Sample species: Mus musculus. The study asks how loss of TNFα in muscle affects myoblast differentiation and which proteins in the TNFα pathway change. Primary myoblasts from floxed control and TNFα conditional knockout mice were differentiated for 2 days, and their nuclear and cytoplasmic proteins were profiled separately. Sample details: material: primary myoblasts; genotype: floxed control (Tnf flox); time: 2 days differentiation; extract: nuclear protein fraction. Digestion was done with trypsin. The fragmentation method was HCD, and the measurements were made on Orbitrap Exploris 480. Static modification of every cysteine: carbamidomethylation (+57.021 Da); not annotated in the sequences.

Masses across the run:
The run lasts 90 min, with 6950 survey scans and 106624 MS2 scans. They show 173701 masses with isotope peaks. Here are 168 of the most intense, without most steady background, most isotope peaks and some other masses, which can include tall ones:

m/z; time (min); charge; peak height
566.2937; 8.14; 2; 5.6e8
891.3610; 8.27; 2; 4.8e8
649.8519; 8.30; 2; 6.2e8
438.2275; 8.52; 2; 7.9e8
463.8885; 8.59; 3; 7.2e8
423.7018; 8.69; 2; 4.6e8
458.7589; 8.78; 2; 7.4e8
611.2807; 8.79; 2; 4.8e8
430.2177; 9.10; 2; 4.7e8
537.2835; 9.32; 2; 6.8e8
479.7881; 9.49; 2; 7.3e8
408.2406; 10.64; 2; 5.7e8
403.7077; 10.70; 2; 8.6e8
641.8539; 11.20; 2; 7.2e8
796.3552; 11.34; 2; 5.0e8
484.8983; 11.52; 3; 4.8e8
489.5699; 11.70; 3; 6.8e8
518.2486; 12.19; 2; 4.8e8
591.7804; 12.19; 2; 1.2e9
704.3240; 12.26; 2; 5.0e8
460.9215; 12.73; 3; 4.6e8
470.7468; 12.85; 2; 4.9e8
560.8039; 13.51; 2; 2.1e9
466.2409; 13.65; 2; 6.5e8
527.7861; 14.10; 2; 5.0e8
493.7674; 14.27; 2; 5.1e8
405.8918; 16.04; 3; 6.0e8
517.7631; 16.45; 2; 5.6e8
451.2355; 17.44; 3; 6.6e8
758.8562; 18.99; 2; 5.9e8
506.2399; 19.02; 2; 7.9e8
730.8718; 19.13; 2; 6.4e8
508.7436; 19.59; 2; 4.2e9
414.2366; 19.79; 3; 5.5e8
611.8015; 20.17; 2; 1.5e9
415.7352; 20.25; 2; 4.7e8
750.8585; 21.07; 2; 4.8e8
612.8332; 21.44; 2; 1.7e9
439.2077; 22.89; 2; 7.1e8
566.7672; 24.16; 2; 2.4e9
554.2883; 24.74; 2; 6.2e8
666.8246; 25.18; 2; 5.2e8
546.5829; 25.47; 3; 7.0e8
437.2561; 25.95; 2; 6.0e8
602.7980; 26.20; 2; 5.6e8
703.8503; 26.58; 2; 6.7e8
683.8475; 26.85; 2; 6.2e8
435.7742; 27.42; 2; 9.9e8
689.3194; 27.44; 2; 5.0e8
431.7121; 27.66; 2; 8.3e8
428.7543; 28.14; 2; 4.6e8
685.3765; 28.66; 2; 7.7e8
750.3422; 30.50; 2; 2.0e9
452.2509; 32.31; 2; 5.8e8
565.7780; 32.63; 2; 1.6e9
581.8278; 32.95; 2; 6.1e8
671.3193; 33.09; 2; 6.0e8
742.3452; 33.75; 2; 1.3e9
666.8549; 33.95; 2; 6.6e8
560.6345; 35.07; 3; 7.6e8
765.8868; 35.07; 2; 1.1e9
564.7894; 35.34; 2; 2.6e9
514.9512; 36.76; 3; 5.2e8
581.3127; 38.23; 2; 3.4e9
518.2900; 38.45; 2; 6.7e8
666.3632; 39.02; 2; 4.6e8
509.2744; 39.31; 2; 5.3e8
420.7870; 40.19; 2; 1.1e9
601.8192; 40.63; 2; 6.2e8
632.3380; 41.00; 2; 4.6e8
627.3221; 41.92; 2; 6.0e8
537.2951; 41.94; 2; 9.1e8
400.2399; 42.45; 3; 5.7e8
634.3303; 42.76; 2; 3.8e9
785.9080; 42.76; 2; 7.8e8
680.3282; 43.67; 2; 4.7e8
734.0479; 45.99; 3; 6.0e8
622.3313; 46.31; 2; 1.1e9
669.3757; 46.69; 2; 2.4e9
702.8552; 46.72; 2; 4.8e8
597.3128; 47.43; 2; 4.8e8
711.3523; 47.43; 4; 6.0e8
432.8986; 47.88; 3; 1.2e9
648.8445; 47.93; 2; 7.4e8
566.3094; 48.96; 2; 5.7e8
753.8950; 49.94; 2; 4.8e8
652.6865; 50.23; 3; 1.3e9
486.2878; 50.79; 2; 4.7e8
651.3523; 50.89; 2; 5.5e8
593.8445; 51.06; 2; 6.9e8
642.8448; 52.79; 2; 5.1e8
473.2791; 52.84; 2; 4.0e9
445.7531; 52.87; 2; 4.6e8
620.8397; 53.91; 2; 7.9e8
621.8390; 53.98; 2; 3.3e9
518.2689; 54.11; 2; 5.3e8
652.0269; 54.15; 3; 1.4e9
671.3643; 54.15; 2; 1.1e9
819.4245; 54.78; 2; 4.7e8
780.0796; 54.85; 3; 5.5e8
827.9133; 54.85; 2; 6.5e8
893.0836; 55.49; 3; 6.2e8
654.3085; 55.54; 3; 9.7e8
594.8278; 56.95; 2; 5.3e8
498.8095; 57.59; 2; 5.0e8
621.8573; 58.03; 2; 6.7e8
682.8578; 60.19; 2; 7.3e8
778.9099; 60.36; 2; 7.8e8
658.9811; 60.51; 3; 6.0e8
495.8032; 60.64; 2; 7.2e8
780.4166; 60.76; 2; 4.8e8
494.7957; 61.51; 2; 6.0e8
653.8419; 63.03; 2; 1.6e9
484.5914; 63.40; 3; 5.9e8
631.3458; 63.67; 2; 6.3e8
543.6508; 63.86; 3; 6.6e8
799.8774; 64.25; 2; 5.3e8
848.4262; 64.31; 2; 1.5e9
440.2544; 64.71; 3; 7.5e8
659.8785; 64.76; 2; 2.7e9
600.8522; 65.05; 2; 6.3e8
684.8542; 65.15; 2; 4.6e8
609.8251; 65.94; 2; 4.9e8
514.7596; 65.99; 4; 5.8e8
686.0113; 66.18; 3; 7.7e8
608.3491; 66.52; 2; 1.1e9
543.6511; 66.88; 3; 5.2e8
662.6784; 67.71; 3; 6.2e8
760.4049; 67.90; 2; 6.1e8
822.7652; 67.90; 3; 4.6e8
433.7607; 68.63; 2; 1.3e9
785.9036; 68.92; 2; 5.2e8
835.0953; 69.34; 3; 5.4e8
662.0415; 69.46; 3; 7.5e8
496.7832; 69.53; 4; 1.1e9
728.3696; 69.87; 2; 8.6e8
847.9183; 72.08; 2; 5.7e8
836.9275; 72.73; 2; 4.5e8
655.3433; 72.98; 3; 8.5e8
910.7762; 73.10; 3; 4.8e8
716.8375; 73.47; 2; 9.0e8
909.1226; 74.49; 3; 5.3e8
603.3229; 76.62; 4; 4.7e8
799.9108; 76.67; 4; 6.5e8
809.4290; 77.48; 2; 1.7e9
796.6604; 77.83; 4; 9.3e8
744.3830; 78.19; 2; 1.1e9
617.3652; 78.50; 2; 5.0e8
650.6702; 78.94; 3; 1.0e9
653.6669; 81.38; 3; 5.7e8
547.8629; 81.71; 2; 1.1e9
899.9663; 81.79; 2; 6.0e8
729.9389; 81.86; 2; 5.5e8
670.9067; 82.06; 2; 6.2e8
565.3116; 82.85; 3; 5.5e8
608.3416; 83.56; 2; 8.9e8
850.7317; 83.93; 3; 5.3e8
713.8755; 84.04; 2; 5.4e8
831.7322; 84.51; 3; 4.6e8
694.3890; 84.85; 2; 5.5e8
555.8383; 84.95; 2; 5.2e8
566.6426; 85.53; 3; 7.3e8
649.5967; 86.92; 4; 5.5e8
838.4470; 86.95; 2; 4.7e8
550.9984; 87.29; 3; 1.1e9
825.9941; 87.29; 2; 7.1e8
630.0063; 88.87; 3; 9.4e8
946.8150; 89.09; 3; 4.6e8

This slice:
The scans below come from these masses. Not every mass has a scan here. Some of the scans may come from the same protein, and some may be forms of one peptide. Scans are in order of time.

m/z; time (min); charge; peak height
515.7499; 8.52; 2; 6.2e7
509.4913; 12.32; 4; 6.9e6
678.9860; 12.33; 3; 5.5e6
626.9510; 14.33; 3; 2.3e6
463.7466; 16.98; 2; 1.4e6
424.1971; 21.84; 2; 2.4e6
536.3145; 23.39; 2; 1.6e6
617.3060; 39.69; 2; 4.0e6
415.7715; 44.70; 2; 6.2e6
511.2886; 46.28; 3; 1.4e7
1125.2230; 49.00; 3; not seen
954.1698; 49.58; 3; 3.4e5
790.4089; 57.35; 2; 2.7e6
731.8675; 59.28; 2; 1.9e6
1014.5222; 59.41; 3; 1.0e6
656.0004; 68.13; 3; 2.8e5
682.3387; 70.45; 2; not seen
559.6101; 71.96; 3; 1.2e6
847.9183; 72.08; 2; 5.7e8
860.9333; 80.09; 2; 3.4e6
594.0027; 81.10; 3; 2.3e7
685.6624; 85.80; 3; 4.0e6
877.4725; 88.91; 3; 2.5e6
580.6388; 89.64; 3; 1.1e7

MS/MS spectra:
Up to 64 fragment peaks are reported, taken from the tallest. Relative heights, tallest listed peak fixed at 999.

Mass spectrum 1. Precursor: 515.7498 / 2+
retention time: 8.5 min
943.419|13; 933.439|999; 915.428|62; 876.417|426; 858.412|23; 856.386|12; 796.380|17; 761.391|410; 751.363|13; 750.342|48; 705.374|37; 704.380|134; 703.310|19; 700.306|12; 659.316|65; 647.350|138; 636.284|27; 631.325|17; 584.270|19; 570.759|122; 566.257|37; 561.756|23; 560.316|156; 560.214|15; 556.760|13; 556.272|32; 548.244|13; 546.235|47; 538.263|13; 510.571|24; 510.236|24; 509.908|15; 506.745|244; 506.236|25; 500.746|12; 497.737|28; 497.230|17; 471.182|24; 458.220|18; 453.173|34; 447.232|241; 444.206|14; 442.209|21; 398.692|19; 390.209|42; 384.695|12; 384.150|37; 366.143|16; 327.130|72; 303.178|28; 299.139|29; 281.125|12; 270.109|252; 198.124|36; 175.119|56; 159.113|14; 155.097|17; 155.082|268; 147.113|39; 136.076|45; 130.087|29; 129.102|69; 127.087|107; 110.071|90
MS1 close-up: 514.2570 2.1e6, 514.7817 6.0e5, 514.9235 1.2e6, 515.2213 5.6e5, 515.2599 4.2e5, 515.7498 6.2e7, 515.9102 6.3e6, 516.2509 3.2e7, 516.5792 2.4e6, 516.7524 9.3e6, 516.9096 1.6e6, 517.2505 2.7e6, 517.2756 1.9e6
Fragment assignments: 175.119 y1; 303.178 y3; 390.209 y4; 447.232 y5; 560.316 y6; 647.350 y7; 761.391 y9; 876.417 y10; 933.439 y11; 155.082 b2; 270.109 b3; 327.130 b4; 384.150 b5; 471.182 b6; 584.270 b7; 856.386 b11; 858.412 y10-H2O; 915.428 y11-H2O; 458.220 y11-H2O++; 366.143 b5-H2O; 453.173 b6-H2O; 566.257 b7-H2O; 127.087 a2; 556.272 a7; 506.745 precursor-H2O++
Suggested sequence: PGDGGSLGSGAR (0.99)

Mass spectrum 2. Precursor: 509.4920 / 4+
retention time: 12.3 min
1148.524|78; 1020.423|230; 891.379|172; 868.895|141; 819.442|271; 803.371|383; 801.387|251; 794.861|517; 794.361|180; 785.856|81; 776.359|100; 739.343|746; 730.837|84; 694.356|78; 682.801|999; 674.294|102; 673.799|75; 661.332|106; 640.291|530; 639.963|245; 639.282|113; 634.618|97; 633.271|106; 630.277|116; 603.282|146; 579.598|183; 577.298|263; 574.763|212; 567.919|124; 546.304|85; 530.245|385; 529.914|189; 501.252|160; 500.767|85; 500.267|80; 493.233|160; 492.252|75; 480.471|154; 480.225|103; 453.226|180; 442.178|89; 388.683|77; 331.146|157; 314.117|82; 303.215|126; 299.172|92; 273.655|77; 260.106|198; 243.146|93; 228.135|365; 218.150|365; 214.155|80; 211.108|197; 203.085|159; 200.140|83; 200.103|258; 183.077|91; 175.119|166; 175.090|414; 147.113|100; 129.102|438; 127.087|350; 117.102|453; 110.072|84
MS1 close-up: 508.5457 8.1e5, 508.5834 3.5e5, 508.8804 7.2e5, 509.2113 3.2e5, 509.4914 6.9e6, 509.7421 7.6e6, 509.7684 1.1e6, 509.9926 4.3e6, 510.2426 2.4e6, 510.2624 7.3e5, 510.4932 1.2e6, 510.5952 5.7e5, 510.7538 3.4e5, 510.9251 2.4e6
Fragment assignments: 175.119 y1; 303.215 y2; 546.304 y4; 273.655 y4++; 661.332 y5; 776.359 y6; 388.683 y6++; 891.379 y7; 1020.423 y8; 1148.524 y9; 574.763 y9++; 639.282 y10++; 682.801 y11++; 739.343 y12++; 493.233 y12+++; 803.371 y13++; 868.895 y14++; 579.598 y14+++; 603.282 y15+++; 228.135 b2; 299.172 b3; 630.277 y10-H2O++; 673.799 y11-H2O++; 674.294 y11-NH3++; 730.837 y12-NH3++; 794.361 y13-H2O++; 794.861 y13-NH3++; 211.108 b2-NH3; 200.140 a2; 175.090 int(AM-CO); 200.103 int(QA); 203.085 int(AM); 260.106 int(MQ); 331.146 int(QAM)
Suggested sequence: VQAMQISEKEDDDNEKR (0.99)

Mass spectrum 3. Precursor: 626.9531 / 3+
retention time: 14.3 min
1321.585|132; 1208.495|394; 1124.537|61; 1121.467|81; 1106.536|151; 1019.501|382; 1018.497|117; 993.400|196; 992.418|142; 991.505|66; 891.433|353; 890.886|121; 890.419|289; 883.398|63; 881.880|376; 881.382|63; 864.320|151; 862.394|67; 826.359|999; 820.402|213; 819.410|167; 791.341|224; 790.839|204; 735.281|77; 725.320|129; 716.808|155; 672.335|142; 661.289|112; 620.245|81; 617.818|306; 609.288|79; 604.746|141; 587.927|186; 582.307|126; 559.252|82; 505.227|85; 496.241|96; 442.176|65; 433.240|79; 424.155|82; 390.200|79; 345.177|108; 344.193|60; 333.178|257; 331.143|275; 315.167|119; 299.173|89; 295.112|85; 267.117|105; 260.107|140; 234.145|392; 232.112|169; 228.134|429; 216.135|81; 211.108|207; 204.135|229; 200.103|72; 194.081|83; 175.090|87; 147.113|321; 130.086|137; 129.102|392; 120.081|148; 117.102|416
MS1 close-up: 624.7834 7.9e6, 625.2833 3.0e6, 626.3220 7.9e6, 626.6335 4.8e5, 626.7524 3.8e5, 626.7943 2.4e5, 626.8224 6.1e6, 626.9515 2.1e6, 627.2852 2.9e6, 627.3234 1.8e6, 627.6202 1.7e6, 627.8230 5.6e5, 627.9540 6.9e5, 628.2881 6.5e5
Compared with scan 2, the neutral mass is about 156.10 Da lighter. The peaks in common include that scan's b2 and b3. Moved by the same mass: scan 2's y2 to 147.113 (y1 here), y4 to 390.200 (y3 here), y5 to 505.227 (y4 here), y6 to 620.245 (y5 here), y7 to 735.281 (y6 here).
Fragment assignments: 147.113 y1; 390.200 y3; 505.227 y4; 620.245 y5; 735.281 y6; 864.320 y7; 992.418 y8; 1121.467 y9; 1208.495 y10; 604.746 y10++; 1321.585 y11; 661.289 y11++; 725.320 y12++; 790.839 y13++; 826.359 y14++; 228.134 b2; 299.173 b3; 129.102 y1-H2O; 130.086 y1-NH3; 424.155 y7-NH3++; 716.808 y12-NH3++; 881.382 y15-H2O++; 881.880 y15-NH3++; 211.108 b2-NH3; 200.103 int(QA); 232.112 int(MQ-CO); 260.107 int(MQ); 331.143 int(QAM); 345.177 int(SEK); 791.341 y13++ 13C
Suggested sequence: VQAMQISEKEDDDNEK (0.99)

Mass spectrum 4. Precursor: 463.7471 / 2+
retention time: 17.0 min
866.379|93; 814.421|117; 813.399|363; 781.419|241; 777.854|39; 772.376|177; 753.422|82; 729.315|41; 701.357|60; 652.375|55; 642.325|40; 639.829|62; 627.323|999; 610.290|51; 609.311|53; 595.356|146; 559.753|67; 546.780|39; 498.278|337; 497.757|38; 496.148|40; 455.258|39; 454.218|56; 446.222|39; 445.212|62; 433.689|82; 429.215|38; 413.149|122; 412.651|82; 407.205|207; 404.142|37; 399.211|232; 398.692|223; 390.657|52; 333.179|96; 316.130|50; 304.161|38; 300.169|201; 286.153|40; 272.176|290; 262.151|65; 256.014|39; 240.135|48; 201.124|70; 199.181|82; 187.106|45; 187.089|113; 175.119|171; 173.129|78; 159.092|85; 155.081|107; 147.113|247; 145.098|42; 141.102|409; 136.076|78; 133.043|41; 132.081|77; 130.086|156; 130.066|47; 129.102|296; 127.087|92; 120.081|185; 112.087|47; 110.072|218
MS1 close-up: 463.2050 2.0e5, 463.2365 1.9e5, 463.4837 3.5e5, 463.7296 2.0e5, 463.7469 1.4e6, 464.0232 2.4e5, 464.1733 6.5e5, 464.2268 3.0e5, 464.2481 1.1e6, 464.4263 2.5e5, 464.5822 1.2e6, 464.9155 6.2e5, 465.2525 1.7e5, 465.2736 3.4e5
Fragment assignments: 175.119 y1; 262.151 y2; 399.211 y3; 498.278 y4; 627.323 y5; 813.399 y6; 407.205 y6++; 300.169 b2; 429.215 b3; 333.179 b5++; 609.311 y5-H2O; 610.290 y5-NH3; 398.692 y6-NH3++; 272.176 a2; 316.130 int(WE); 110.072 Imm-H; 112.087 Imm-R-NH3; 159.092 Imm-W
Suggested sequence: LWEVHSR (0.99)

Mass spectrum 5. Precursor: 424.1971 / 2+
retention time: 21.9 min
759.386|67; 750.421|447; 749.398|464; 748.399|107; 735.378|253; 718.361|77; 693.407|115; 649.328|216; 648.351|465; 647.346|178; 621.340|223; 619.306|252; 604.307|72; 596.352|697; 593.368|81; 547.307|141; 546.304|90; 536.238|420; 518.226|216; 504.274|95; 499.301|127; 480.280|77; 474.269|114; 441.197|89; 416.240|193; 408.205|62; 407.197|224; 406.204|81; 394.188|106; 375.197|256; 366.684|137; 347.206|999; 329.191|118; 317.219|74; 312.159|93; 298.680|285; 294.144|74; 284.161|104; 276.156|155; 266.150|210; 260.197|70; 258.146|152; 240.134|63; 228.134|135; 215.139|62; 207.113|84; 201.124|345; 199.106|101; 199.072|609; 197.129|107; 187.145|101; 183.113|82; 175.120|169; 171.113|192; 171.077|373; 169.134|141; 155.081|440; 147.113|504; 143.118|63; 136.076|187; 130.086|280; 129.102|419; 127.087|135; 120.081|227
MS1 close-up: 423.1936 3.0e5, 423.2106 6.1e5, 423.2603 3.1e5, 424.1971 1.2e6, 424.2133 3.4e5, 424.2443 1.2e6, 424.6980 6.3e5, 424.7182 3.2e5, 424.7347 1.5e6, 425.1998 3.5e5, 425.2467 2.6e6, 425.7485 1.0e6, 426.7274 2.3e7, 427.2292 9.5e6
Fragment assignments: 147.113 y1; 276.156 y2; 407.197 y3; 536.238 y4; 649.328 y5; 199.072 b2; 312.159 b3; 441.197 b4; 129.102 y1-H2O; 130.086 y1-NH3; 258.146 y2-H2O; 518.226 y4-H2O; 294.144 b3-H2O; 171.077 a2; 284.161 a3
Suggested sequence: [Delta:H(2)C(2)]-DGLEMEK (0.80) or something unlisted (0.20)

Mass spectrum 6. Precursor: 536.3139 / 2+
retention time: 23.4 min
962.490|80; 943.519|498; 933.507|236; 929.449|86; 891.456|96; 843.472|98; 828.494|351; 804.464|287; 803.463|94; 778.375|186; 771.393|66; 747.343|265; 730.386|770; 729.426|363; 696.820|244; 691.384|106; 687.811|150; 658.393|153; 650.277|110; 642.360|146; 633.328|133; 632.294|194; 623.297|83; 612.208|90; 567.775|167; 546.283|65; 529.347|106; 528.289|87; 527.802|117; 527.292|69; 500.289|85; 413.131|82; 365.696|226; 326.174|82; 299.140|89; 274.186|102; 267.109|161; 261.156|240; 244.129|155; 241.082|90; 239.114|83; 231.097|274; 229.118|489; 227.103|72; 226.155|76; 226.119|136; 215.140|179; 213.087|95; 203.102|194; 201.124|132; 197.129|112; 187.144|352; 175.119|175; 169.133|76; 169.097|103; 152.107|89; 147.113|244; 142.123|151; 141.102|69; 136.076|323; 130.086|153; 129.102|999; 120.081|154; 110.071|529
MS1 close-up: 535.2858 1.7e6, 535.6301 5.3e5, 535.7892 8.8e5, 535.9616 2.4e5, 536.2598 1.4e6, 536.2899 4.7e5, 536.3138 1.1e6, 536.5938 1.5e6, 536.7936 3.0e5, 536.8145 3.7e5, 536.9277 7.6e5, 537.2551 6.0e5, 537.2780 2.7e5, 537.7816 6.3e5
Fragment assignments: 175.119 y1; 529.347 y4; 658.393 y5; 729.426 y6; 828.494 y7; 943.519 y8; 244.129 b2; 226.119 b2-H2O; 227.103 b2-NH3; 326.174 b3-NH3; 527.802 precursor-NH3++
Suggested sequence: KDVAELQLR (0.99)

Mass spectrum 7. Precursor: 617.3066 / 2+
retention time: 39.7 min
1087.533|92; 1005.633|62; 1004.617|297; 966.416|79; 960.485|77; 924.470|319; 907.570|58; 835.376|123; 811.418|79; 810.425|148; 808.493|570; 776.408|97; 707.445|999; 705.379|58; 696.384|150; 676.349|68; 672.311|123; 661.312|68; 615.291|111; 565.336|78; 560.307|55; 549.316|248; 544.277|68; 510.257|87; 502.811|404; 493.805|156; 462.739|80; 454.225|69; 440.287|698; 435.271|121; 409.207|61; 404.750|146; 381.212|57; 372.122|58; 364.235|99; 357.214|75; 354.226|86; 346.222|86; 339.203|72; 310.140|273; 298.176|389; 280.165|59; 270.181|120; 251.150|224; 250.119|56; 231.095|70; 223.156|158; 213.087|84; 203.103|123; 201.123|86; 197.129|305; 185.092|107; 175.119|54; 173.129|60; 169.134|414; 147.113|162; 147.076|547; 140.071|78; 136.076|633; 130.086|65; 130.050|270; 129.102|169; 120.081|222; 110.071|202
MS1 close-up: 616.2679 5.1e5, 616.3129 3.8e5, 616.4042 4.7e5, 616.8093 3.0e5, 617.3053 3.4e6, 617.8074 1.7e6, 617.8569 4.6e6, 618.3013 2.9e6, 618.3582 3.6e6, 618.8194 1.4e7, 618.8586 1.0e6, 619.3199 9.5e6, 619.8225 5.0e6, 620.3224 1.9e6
Fragment assignments: 147.076 y1; 310.140 y2; 251.150 b2; 364.235 b3; 435.271 b4; 549.316 b5; 696.384 b6; 810.425 b7; 924.470 b8; 462.739 b8++; 1087.533 b9; 130.050 y1-NH3; 346.222 b3-H2O; 454.225 b8-NH3++; 223.156 a2; 110.071 Imm-H; 120.081 Imm-F; 136.076 Imm-Y
Suggested sequence: HILANFNNYQ (0.99)

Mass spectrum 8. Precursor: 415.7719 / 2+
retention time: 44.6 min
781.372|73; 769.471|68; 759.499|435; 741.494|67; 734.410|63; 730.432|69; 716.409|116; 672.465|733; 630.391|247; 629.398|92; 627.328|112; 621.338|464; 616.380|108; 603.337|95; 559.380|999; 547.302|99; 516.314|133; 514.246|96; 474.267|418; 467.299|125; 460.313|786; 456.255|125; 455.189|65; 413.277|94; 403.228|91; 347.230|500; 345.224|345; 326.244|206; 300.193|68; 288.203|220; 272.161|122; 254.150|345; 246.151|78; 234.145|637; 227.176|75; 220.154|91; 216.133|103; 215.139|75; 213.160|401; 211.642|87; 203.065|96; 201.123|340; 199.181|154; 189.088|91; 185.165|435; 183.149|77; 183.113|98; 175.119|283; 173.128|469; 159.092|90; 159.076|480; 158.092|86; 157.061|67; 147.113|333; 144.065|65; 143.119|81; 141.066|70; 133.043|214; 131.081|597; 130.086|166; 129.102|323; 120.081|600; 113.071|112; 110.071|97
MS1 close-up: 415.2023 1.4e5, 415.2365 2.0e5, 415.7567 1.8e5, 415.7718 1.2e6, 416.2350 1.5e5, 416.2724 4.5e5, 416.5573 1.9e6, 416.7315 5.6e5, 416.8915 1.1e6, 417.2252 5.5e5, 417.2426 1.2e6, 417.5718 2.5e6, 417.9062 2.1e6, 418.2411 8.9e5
Fragment assignments: 147.113 y1; 234.145 y2; 347.230 y3; 460.313 y4; 559.380 y5; 672.465 y6; 759.499 y7; 159.076 b2; 272.161 b3; 129.102 y1-H2O; 130.086 y1-NH3; 216.133 y2-H2O; 741.494 y7-H2O; 141.066 b2-H2O; 254.150 b3-H2O; 131.081 a2; 173.128 int(SL-CO); 183.113 int(SL-H2O); 185.165 int(LV-CO); 199.181 int(LL-CO); 201.123 int(SL); 213.160 int(LV); 227.176 int(LL); 300.193 int(SLV); 326.244 int(LVL); 413.277 int(SLVL)
Suggested sequence: ASLVLLSK (0.99)

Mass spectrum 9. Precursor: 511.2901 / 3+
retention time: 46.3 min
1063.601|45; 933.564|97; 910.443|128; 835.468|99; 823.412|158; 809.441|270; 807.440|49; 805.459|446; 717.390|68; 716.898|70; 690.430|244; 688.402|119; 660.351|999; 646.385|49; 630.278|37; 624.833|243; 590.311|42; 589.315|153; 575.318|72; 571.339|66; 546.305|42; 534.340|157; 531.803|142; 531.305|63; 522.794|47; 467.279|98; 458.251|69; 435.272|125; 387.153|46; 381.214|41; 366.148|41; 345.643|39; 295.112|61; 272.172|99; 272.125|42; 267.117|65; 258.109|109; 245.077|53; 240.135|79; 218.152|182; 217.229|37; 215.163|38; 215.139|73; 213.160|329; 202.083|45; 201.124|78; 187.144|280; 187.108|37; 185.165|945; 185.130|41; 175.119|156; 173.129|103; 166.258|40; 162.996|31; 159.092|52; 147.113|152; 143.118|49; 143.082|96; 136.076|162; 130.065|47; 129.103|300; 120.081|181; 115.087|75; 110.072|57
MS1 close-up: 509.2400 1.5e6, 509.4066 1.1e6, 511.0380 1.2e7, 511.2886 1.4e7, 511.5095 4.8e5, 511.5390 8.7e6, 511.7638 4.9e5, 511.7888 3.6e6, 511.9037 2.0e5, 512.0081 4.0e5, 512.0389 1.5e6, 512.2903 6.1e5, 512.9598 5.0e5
Fragment assignments: 175.119 y1; 435.272 y3; 534.340 y4; 690.430 y6; 805.459 y7; 933.564 y8; 467.279 y8++; 531.803 y9++; 589.315 y10++; 624.833 y11++; 660.351 y12++; 716.898 y13++; 213.160 b2; 522.794 y9-H2O++; 185.165 a2; 115.087 int(AA-CO); 143.082 int(AA); 185.130 int(IA); 245.077 int(DE); 258.109 int(AAD); 272.125 int(DGV); 387.153 int(AADE); 120.081 Imm-F
Suggested sequence: VIAADEKDGVVFIR (0.99)

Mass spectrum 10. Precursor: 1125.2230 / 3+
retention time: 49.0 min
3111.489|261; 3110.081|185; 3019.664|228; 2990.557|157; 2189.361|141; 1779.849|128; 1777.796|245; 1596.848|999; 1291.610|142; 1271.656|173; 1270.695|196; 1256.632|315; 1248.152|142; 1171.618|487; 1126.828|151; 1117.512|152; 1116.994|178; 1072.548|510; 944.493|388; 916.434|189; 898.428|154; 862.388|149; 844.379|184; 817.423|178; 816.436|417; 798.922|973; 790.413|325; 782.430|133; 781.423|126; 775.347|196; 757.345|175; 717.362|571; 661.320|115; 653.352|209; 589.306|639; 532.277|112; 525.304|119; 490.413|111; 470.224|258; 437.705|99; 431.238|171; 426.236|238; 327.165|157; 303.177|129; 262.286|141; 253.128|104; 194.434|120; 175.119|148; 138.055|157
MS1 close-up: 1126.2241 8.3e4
Fragment assignments: 175.119 y1; 303.177 y2; 431.238 y3; 532.277 y4; 589.306 y5; 717.362 y6; 816.436 y7; 944.493 y8; 1072.548 y9; 1171.618 y10; 1270.695 y11; 1596.848 y14; 798.922 y14++; 1256.632 y24++; 775.347 b8; 862.388 b9; 1777.796 b19; 790.413 y14-NH3++; 1248.152 y24-NH3++; 470.224 b5-H2O; 757.345 b8-H2O; 844.379 b9-H2O; 327.165 int(PTQ); 426.236 int(VPTQ); 525.304 int(PTQVV)
Suggested sequence: ASETVSEASPSSTASQTGVPTQVVQQVQGTQQR (0.90)

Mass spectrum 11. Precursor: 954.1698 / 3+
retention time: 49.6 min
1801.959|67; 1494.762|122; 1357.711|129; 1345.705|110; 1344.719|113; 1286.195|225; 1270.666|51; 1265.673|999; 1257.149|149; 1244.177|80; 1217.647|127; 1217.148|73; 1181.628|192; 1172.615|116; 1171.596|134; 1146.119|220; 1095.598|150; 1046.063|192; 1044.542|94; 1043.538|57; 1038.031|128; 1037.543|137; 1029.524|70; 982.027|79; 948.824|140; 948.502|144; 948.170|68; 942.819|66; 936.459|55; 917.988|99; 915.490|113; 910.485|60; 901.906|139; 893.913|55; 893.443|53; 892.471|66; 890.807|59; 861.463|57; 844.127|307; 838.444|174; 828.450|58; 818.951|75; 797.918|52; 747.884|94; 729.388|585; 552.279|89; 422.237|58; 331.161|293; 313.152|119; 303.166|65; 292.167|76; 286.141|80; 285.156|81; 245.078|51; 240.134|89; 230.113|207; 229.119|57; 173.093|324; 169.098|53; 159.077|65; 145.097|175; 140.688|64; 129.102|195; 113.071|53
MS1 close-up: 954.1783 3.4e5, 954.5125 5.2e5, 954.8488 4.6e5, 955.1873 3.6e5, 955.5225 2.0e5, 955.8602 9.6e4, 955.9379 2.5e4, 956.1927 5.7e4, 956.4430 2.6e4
Fragment assignments: 729.388 y6; 828.450 y7; 915.490 y8; 1043.538 y9; 1171.596 y10; 1270.666 y11; 1357.711 y12; 1494.762 y13; 747.884 y13++; 861.463 y15++; 917.988 y16++; 982.027 y17++; 1046.063 y18++; 1095.598 y19++; 1146.119 y20++; 1181.628 y21++; 1217.148 y22++; 1265.673 y23++; 1344.719 y25++; 173.093 b2; 230.113 b3; 331.161 b4; 1037.543 y18-NH3++; 1172.615 y21-H2O++; 1257.149 y23-NH3++; 313.152 b4-H2O; 552.279 b7-H2O; 145.097 a2; 303.166 a4; 948.170 precursor-H2O+++; 948.502 precursor-NH3+++; 159.077 int(GT); 169.098 int(PA); 240.134 int(PAA); 1217.647 y22++ 13C
Suggested sequence: TAGTPAATVQQLQVHSVQQSVPVTQER (0.99)

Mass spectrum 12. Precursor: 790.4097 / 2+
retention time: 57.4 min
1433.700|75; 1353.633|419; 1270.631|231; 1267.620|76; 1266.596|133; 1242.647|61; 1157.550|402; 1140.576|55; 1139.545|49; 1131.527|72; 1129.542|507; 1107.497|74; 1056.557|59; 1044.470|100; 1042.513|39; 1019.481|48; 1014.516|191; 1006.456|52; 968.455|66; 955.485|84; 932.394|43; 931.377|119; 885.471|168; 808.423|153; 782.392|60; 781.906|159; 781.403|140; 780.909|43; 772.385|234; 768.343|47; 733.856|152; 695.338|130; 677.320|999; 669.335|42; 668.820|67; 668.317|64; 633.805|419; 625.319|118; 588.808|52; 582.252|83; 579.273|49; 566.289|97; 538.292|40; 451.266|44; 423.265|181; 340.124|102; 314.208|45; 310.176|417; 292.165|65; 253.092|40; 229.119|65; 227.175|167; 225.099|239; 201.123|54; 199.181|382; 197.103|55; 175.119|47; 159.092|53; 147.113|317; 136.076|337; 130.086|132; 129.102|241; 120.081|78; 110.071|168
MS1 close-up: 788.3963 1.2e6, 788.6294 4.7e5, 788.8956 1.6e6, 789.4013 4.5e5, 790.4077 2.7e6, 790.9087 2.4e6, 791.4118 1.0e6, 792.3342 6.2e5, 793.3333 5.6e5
Fragment assignments: 147.113 y1; 310.176 y2; 423.265 y3; 538.292 y4; 625.319 y5; 772.385 y6; 885.471 y7; 1014.516 y8; 1129.542 y9; 1266.596 y10; 633.805 y10++; 1353.633 y11; 677.320 y11++; 733.856 y12++; 227.175 b2; 314.208 b3; 451.266 b4; 566.289 b5; 695.338 b6; 808.423 b7; 955.485 b8; 1042.513 b9; 1157.550 b10; 579.273 b10++; 1270.631 b11; 1433.700 b12; 129.102 y1-H2O; 130.086 y1-NH3; 292.165 y2-H2O; 668.317 y11-H2O++; 1139.545 b10-H2O; 199.181 a2; 781.403 precursor-H2O++; 197.103 int(SH-CO); 201.123 int(IS); 225.099 int(SH); 229.119 int(DI); 253.092 int(HD); 340.124 int(SHD); 110.071 Imm-H; 120.081 Imm-F; 136.076 Imm-Y; 668.820 y11-H2O++ 13C; 781.906 precursor-H2O++ 13C
Suggested sequence: LISHDELFSDIYK (0.99)

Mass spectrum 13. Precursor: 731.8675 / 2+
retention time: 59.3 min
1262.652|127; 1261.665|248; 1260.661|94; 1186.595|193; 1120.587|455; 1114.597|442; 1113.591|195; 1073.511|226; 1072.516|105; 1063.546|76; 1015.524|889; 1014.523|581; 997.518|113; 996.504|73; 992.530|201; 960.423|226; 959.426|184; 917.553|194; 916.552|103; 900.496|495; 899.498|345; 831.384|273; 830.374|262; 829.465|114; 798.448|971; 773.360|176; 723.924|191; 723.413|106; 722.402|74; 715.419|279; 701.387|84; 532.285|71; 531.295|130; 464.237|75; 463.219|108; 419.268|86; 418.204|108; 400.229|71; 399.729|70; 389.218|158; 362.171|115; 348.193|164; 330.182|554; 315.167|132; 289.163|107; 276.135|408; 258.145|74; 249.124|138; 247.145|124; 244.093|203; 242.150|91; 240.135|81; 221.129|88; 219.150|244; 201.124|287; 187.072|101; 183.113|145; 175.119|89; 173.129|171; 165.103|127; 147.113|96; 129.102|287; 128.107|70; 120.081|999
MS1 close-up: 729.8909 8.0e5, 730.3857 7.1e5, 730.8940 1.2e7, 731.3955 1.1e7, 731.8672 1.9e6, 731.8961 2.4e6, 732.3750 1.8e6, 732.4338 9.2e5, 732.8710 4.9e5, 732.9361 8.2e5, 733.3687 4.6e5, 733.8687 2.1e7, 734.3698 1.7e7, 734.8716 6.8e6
Fragment assignments: 147.113 y1; 715.419 y6; 829.465 y7; 992.530 y8; 532.285 y9++; 1120.587 y10; 187.072 b2; 244.093 b3; 129.102 y1-H2O
Suggested sequence: GEGVGAYNPMLNLK (0.90)
Likely interfering peptide: VTFVDTPGIIENR/2 at m/z 730.89, with 175.119 y1; 201.124 b2; 289.163 y2; 348.193 b3; 418.204 y3; 798.448 y7; 899.498 y8; 1014.523 y9; 1113.591 y10; 1260.661 y11

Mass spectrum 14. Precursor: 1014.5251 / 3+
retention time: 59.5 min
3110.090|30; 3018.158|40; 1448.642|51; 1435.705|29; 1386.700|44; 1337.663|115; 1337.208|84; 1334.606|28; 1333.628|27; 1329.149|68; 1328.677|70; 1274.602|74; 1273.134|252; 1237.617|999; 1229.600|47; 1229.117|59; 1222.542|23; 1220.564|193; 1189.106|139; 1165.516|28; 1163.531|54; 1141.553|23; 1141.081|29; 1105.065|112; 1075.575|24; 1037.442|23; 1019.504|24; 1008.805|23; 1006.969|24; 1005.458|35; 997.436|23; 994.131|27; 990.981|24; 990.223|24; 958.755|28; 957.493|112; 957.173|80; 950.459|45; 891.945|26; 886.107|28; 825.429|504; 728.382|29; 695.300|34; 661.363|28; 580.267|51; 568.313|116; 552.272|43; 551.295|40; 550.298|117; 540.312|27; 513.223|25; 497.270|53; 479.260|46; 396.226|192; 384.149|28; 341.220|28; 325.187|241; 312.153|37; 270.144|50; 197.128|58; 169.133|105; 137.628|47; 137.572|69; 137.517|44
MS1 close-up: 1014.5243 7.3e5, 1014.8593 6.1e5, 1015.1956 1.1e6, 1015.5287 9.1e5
Fragment assignments: 728.382 y14++; 891.945 y17++; 1105.065 y21++; 1189.106 y23++; 1237.617 y24++; 1386.700 y27++; 270.144 b3; 497.270 b5; 568.313 b6; 1273.134 b25++; 1229.117 y24-NH3++; 1328.677 y26-NH3++; 479.260 b5-H2O; 550.298 b6-H2O; 540.312 a6; 169.133 int(PV-CO); 197.128 int(PV); 325.187 int(PVQ); 396.226 int(APVQ)
Suggested sequence: TAPVQAPPAPVTETPEPAMPSGVYRPPGAR (0.90)

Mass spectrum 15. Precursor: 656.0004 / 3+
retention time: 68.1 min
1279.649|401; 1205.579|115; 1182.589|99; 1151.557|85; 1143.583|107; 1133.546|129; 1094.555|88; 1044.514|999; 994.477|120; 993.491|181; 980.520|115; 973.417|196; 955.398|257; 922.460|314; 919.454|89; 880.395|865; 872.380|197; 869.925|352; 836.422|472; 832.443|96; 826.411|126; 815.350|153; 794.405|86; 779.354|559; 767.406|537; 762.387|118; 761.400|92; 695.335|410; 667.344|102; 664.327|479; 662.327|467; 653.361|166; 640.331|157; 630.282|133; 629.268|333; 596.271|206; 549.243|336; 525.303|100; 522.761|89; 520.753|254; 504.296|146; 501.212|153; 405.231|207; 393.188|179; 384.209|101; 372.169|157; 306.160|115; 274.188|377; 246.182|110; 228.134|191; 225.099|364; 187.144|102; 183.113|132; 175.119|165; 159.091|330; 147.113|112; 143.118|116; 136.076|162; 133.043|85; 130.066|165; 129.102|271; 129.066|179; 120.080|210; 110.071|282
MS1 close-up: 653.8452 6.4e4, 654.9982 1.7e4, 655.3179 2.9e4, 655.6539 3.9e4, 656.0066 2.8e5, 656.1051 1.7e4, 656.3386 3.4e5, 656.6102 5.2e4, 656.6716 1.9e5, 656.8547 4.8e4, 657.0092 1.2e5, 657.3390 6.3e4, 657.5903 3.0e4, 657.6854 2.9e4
Fragment assignments: 175.119 y1; 274.188 y2; 549.243 y4; 662.327 y5; 761.400 y6; 832.443 y7; 1044.514 y9; 522.761 y9++; 1143.583 y10; 826.411 y14++; 869.925 y15++; 919.454 y16++; 129.066 b2; 228.134 b3; 922.460 b9; 1205.579 b12; 110.071 Imm-H; 133.043 Imm-C(cam)
Suggested sequence: GAVSELEHVPDAVLCDVR (0.90)
Likely interfering peptide: SHFEQWGTLTDCVVMR/3 at m/z 655.97, with 225.099 b2; 306.160 y2; 372.169 b3; 405.231 y3; 501.212 b4; 504.296 y4; 629.268 b5; 664.327 y5; 779.354 y6; 815.350 b6; 973.417 b8; 993.491 y8; 1151.557 y10

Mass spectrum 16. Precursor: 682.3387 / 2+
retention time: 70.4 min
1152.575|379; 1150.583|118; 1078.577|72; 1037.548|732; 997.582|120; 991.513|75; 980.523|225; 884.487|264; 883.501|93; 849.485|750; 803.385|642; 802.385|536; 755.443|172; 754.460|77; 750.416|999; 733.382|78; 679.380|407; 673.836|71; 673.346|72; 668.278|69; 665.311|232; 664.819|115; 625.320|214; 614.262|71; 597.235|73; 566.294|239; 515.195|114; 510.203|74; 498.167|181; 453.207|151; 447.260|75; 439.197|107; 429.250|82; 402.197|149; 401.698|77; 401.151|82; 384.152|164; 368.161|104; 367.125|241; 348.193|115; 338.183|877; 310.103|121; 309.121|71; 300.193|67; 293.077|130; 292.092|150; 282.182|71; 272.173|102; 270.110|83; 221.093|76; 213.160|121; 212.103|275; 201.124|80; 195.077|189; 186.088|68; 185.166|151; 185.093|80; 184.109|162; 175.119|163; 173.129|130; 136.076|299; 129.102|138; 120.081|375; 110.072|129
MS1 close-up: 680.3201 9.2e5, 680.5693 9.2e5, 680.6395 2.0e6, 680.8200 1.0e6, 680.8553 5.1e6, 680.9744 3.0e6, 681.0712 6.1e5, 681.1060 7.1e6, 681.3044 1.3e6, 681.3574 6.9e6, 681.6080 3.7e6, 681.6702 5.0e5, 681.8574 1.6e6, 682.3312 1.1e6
Fragment assignments: 175.119 y1; 338.183 y2; 453.207 y3; 566.294 y4; 679.380 y5; 750.416 y6; 849.485 y7; 980.523 y8; 1037.548 y9; 1152.575 y10; 625.320 y11++; 212.103 b2; 384.152 b4; 515.195 b5; 614.262 b6; 733.382 y6-NH3; 195.077 b2-NH3; 309.121 b3-H2O; 310.103 b3-NH3; 367.125 b4-NH3; 498.167 b5-NH3; 597.235 b6-NH3; 668.278 b7-NH3; 184.109 a2; 270.110 int(PDG); 401.151 int(PDGM); 136.076 Imm-Y
Suggested sequence: NPDGMVALLDYR (0.99)

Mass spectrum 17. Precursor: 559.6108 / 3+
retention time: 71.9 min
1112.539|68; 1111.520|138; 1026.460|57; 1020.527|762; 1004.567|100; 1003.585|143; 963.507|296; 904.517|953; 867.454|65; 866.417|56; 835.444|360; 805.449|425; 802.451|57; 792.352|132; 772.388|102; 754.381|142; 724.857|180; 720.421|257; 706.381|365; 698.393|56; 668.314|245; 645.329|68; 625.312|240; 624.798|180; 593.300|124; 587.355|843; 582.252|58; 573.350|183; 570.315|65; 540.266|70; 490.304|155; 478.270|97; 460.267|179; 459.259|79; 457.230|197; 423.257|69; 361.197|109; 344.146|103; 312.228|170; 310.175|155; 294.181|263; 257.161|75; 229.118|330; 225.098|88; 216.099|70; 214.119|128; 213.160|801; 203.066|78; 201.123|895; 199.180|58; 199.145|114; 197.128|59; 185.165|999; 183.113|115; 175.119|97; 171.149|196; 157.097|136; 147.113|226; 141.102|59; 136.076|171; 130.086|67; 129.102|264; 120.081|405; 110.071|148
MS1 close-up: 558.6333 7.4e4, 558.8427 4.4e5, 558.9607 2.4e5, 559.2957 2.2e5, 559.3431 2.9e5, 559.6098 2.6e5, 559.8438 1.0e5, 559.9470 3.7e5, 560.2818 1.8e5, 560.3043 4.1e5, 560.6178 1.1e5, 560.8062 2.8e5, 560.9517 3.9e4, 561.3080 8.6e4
Fragment assignments: 147.113 y1; 310.175 y2; 423.257 y3; 772.388 y6; 1111.520 y9; 624.798 y10++; 668.314 y11++; 724.857 y12++; 229.118 b2; 792.352 b7; 129.102 y1-H2O; 130.086 y1-NH3; 754.381 y6-H2O; 867.454 y7-H2O; 201.123 a2; 110.071 Imm-H; 120.081 Imm-F; 136.076 Imm-Y
Suggested sequence: DLISHD[Dehydrated]ELFSDIYK (0.45) or DLISHDE[Dehydrated]LFSDIYK (0.40) or something unlisted (0.15)
The site of the modification is ambiguous.

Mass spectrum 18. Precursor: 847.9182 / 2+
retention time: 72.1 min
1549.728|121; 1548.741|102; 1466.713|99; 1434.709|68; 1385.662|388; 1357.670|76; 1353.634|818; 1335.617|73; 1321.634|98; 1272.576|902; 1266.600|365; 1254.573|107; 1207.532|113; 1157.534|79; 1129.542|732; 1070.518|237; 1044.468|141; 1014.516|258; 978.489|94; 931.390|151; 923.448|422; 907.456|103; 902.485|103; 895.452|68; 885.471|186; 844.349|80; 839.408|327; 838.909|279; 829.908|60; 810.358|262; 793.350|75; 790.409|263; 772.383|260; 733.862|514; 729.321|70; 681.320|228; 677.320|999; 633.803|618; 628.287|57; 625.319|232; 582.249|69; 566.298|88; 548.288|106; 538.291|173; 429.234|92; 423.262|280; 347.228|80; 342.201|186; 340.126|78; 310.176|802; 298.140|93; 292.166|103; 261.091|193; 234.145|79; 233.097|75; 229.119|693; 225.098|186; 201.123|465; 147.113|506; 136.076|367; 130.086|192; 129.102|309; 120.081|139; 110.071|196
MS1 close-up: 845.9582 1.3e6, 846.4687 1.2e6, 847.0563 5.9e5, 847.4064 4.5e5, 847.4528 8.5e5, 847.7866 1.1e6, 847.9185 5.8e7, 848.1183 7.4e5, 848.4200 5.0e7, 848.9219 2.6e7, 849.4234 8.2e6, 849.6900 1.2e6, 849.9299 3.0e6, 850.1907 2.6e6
Compared with scan 12, the neutral mass is about 115.02 Da heavier. Recurring here: scan 12's y7, y8, y9, y10, y10++, y11, y11++ and y12++. Shifted by that mass: that scan's b2 to 342.201 (b3 here), b3 to 429.234 (b4 here), b5 to 681.320 (b6 here), b6 to 810.358 (b7 here), b7 to 923.448 (b8 here).
Fragment assignments: 147.113 y1; 310.176 y2; 423.262 y3; 538.291 y4; 625.319 y5; 772.383 y6; 885.471 y7; 1014.516 y8; 1129.542 y9; 1266.600 y10; 633.803 y10++; 1353.634 y11; 677.320 y11++; 1466.713 y12; 733.862 y12++; 790.409 y13++; 229.119 b2; 342.201 b3; 429.234 b4; 566.298 b5; 681.320 b6; 810.358 b7; 923.448 b8; 1070.518 b9; 1272.576 b11; 1385.662 b12; 129.102 y1-H2O; 130.086 y1-NH3; 292.166 y2-H2O; 1335.617 y11-H2O; 548.288 b5-H2O; 1254.573 b11-H2O; 201.123 a2; 895.452 a8; 1357.670 a12; 838.909 precursor-H2O++; 839.408 precursor-NH3++; 225.098 int(SH); 340.126 int(SHD); 110.071 Imm-H; 120.081 Imm-F; 136.076 Imm-Y
Suggested sequence: DLISHDELFSDIYK (0.99)

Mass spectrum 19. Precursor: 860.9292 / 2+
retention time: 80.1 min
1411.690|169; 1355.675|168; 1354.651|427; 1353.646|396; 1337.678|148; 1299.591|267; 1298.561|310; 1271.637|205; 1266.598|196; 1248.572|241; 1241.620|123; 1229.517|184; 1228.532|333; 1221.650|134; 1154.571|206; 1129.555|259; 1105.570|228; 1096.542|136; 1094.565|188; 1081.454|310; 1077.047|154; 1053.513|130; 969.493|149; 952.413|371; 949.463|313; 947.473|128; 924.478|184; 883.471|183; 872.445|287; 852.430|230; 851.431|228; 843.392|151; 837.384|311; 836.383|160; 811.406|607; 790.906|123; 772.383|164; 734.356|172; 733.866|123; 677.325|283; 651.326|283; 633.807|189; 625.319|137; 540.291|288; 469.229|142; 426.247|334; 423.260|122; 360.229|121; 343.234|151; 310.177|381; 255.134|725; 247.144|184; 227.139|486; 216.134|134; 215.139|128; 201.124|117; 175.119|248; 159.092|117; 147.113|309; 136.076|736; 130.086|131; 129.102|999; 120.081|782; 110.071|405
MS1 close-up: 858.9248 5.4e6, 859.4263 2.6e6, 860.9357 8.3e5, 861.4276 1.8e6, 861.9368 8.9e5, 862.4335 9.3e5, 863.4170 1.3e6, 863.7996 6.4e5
Against scan 18, this peptide measures about 26.02 Da heavier. The peaks in common include that scan's y5, y6, y9, y10, y10++, y11, y11++ and y12++. Moved by the same mass: scan 18's b2 to 255.134, b7 to 836.383, b8 to 949.463, b9 to 1096.542, b12 to 1411.690.
Fragment assignments: 147.113 y1; 310.177 y2; 423.260 y3; 625.319 y5; 772.383 y6; 1129.555 y9; 1266.598 y10; 633.807 y10++; 1353.646 y11; 677.325 y11++; 733.866 y12++; 255.134 b2; 836.383 b7; 949.463 b8; 1096.542 b9; 1411.690 b12; 129.102 y1-H2O; 130.086 y1-NH3; 1248.572 y10-H2O; 227.139 a2; 201.124 int(IS); 110.071 Imm-H; 120.081 Imm-F; 136.076 Imm-Y; 1354.651 y11 13C
Suggested sequence: [Delta:H(2)C(2)]-DLISHDELFSDIYK (0.55) or something unlisted (0.45)

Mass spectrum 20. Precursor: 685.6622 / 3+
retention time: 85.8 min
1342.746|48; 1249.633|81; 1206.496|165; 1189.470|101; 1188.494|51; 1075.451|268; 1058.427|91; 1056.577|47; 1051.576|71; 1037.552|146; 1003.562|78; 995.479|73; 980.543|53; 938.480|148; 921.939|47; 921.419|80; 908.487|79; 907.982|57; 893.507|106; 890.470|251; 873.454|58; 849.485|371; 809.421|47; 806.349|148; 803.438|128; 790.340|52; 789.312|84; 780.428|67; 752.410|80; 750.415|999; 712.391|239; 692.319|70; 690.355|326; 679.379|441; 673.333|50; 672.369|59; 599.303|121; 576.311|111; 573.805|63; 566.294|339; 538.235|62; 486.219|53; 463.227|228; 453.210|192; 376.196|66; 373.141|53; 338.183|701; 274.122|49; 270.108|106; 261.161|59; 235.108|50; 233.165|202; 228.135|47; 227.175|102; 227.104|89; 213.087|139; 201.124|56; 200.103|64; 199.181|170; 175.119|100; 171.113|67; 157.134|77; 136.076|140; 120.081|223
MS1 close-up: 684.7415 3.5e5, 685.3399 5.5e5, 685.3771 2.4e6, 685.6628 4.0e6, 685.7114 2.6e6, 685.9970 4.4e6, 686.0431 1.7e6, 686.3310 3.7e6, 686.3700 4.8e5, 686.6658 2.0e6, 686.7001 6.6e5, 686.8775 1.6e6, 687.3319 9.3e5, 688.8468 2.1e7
Against scan 16, this peptide measures about 691.30 Da heavier. Recurring here: that scan's y1, y2, y3, y4, y5, y6, y7 and y9. Shifted by that mass: that scan's b4 to 1075.451 (b10 here), b5 to 1206.496 (b11 here).
Fragment assignments: 175.119 y1; 338.183 y2; 453.210 y3; 566.294 y4; 679.379 y5; 750.415 y6; 849.485 y7; 1037.552 y9; 1249.633 y11; 261.161 b2; 806.349 b7; 1075.451 b10; 1206.496 b11; 673.333 y12-H2O++; 1058.427 b10-NH3; 1188.494 b11-H2O; 1189.470 b11-NH3; 233.165 a2; 171.113 int(IG); 199.181 int(LL-CO); 213.087 int(PD); 227.175 int(LL); 270.108 int(PDG); 120.081 Imm-F; 136.076 Imm-Y
Suggested sequence: FIGENMNPDGMVALLDYR (0.99)

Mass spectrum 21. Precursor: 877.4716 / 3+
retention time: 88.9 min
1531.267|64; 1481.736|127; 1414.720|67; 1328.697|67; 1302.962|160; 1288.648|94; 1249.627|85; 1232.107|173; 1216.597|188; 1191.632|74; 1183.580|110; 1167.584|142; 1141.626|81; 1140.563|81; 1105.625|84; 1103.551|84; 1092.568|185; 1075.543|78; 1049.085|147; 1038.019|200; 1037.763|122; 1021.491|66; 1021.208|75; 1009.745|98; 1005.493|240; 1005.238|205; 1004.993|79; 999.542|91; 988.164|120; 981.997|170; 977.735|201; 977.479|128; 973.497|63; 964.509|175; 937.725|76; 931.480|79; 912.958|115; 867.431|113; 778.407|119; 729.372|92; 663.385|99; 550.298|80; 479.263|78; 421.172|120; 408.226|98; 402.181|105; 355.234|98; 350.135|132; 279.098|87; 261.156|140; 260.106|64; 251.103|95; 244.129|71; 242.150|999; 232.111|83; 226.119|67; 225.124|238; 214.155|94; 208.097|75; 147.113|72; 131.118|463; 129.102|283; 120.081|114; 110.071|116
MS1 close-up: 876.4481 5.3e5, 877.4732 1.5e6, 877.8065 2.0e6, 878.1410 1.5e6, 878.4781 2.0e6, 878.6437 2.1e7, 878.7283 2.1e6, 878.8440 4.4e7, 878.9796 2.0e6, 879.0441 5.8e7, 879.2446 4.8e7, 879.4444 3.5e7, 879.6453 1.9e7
Fragment assignments: 147.113 y1; 999.542 y16++; 1049.085 y17++; 1105.625 y18++; 279.098 b2; 350.135 b3; 421.172 b4; 129.102 y1-H2O; 251.103 a2; 110.071 Imm-H; 120.081 Imm-F
Suggested sequence: DYAAIVEQNLQHFKPVFQLLEK (0.90)

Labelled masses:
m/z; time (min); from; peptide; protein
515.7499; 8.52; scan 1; PGDGGSLGSGAR; Cdv3
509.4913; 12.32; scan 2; VQAMQISEKEDDDNEKR; Cdv3
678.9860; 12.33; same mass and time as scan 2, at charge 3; VQAMQISEKEDDDNEKR; Cdv3
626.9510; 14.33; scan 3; VQAMQISEKEDDDNEK; Cdv3
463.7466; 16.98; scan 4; LWEVHSR; Fbxw8
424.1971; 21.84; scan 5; [Delta:H(2)C(2)]-DGLEMEK (uncertain); Tpt1, if the peptide is right
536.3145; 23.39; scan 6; KDVAELQLR; Dse
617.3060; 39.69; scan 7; HILANFNNYQ; Tpt1
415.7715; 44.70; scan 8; ASLVLLSK; Rfx1 (or a close relative)
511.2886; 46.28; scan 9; VIAADEKDGVVFIR; Dse
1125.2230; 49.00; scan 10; ASETVSEASPSSTASQTGVPTQVVQQVQGTQQR; Rfx1
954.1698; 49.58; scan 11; TAGTPAATVQQLQVHSVQQSVPVTQER; Rfx1
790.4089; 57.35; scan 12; LISHDELFSDIYK; Tpt1
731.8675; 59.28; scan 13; GEGVGAYNPMLNLK; Dse
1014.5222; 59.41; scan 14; TAPVQAPPAPVTETPEPAMPSGVYRPPGAR; a variant or close relative of Cdv3
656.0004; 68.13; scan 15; GAVSELEHVPDAVLCDVR; Fbxw8
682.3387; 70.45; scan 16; NPDGMVALLDYR; Tpt1
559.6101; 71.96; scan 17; DLISHD[Dehydrated]ELFSDIYK (site uncertain); Tpt1
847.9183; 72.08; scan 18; DLISHDELFSDIYK; Tpt1
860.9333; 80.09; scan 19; [Delta:H(2)C(2)]-DLISHDELFSDIYK (uncertain); Tpt1, if the peptide is right
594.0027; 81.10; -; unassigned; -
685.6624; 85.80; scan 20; FIGENMNPDGMVALLDYR; Tpt1
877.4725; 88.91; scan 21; DYAAIVEQNLQHFKPVFQLLEK; Dse
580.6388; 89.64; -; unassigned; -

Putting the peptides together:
- Scans 1, 2, 3 and 14: 4 peptides of Protein CDV3 (Cdv3, Q4VAA2) or of its close relatives.
- Scans 4 and 15: 2 peptides of F-box/WD repeat-containing protein 8 (Fbxw8, Q8BIA4). These scans cover residues 200-217 and 508-514 of its 598 residues.
- Scans 6, 9, 13 and 21: 4 peptides of Dermatan-sulfate epimerase (Dse, Q8BLI4). These scans cover residues 51-59, 525-552 and 737-758 of its 958 residues.
- Scans 7, 12, 16, 17, 18 and 20: 5 peptides of Translationally-controlled tumor protein (Tpt1, P63028). These scans cover residues 6-19, 124-133 and 135-152 of its 172 residues. Scans 5 and 19 may belong here too.
- Scans 8, 10 and 11: 3 peptides of MHC class II regulatory factor RFX1 (Rfx1, P48377). These scans cover residues 105-137, 213-239 and 649-656 of its 963 residues. 1 of the peptides could also come from a close relative.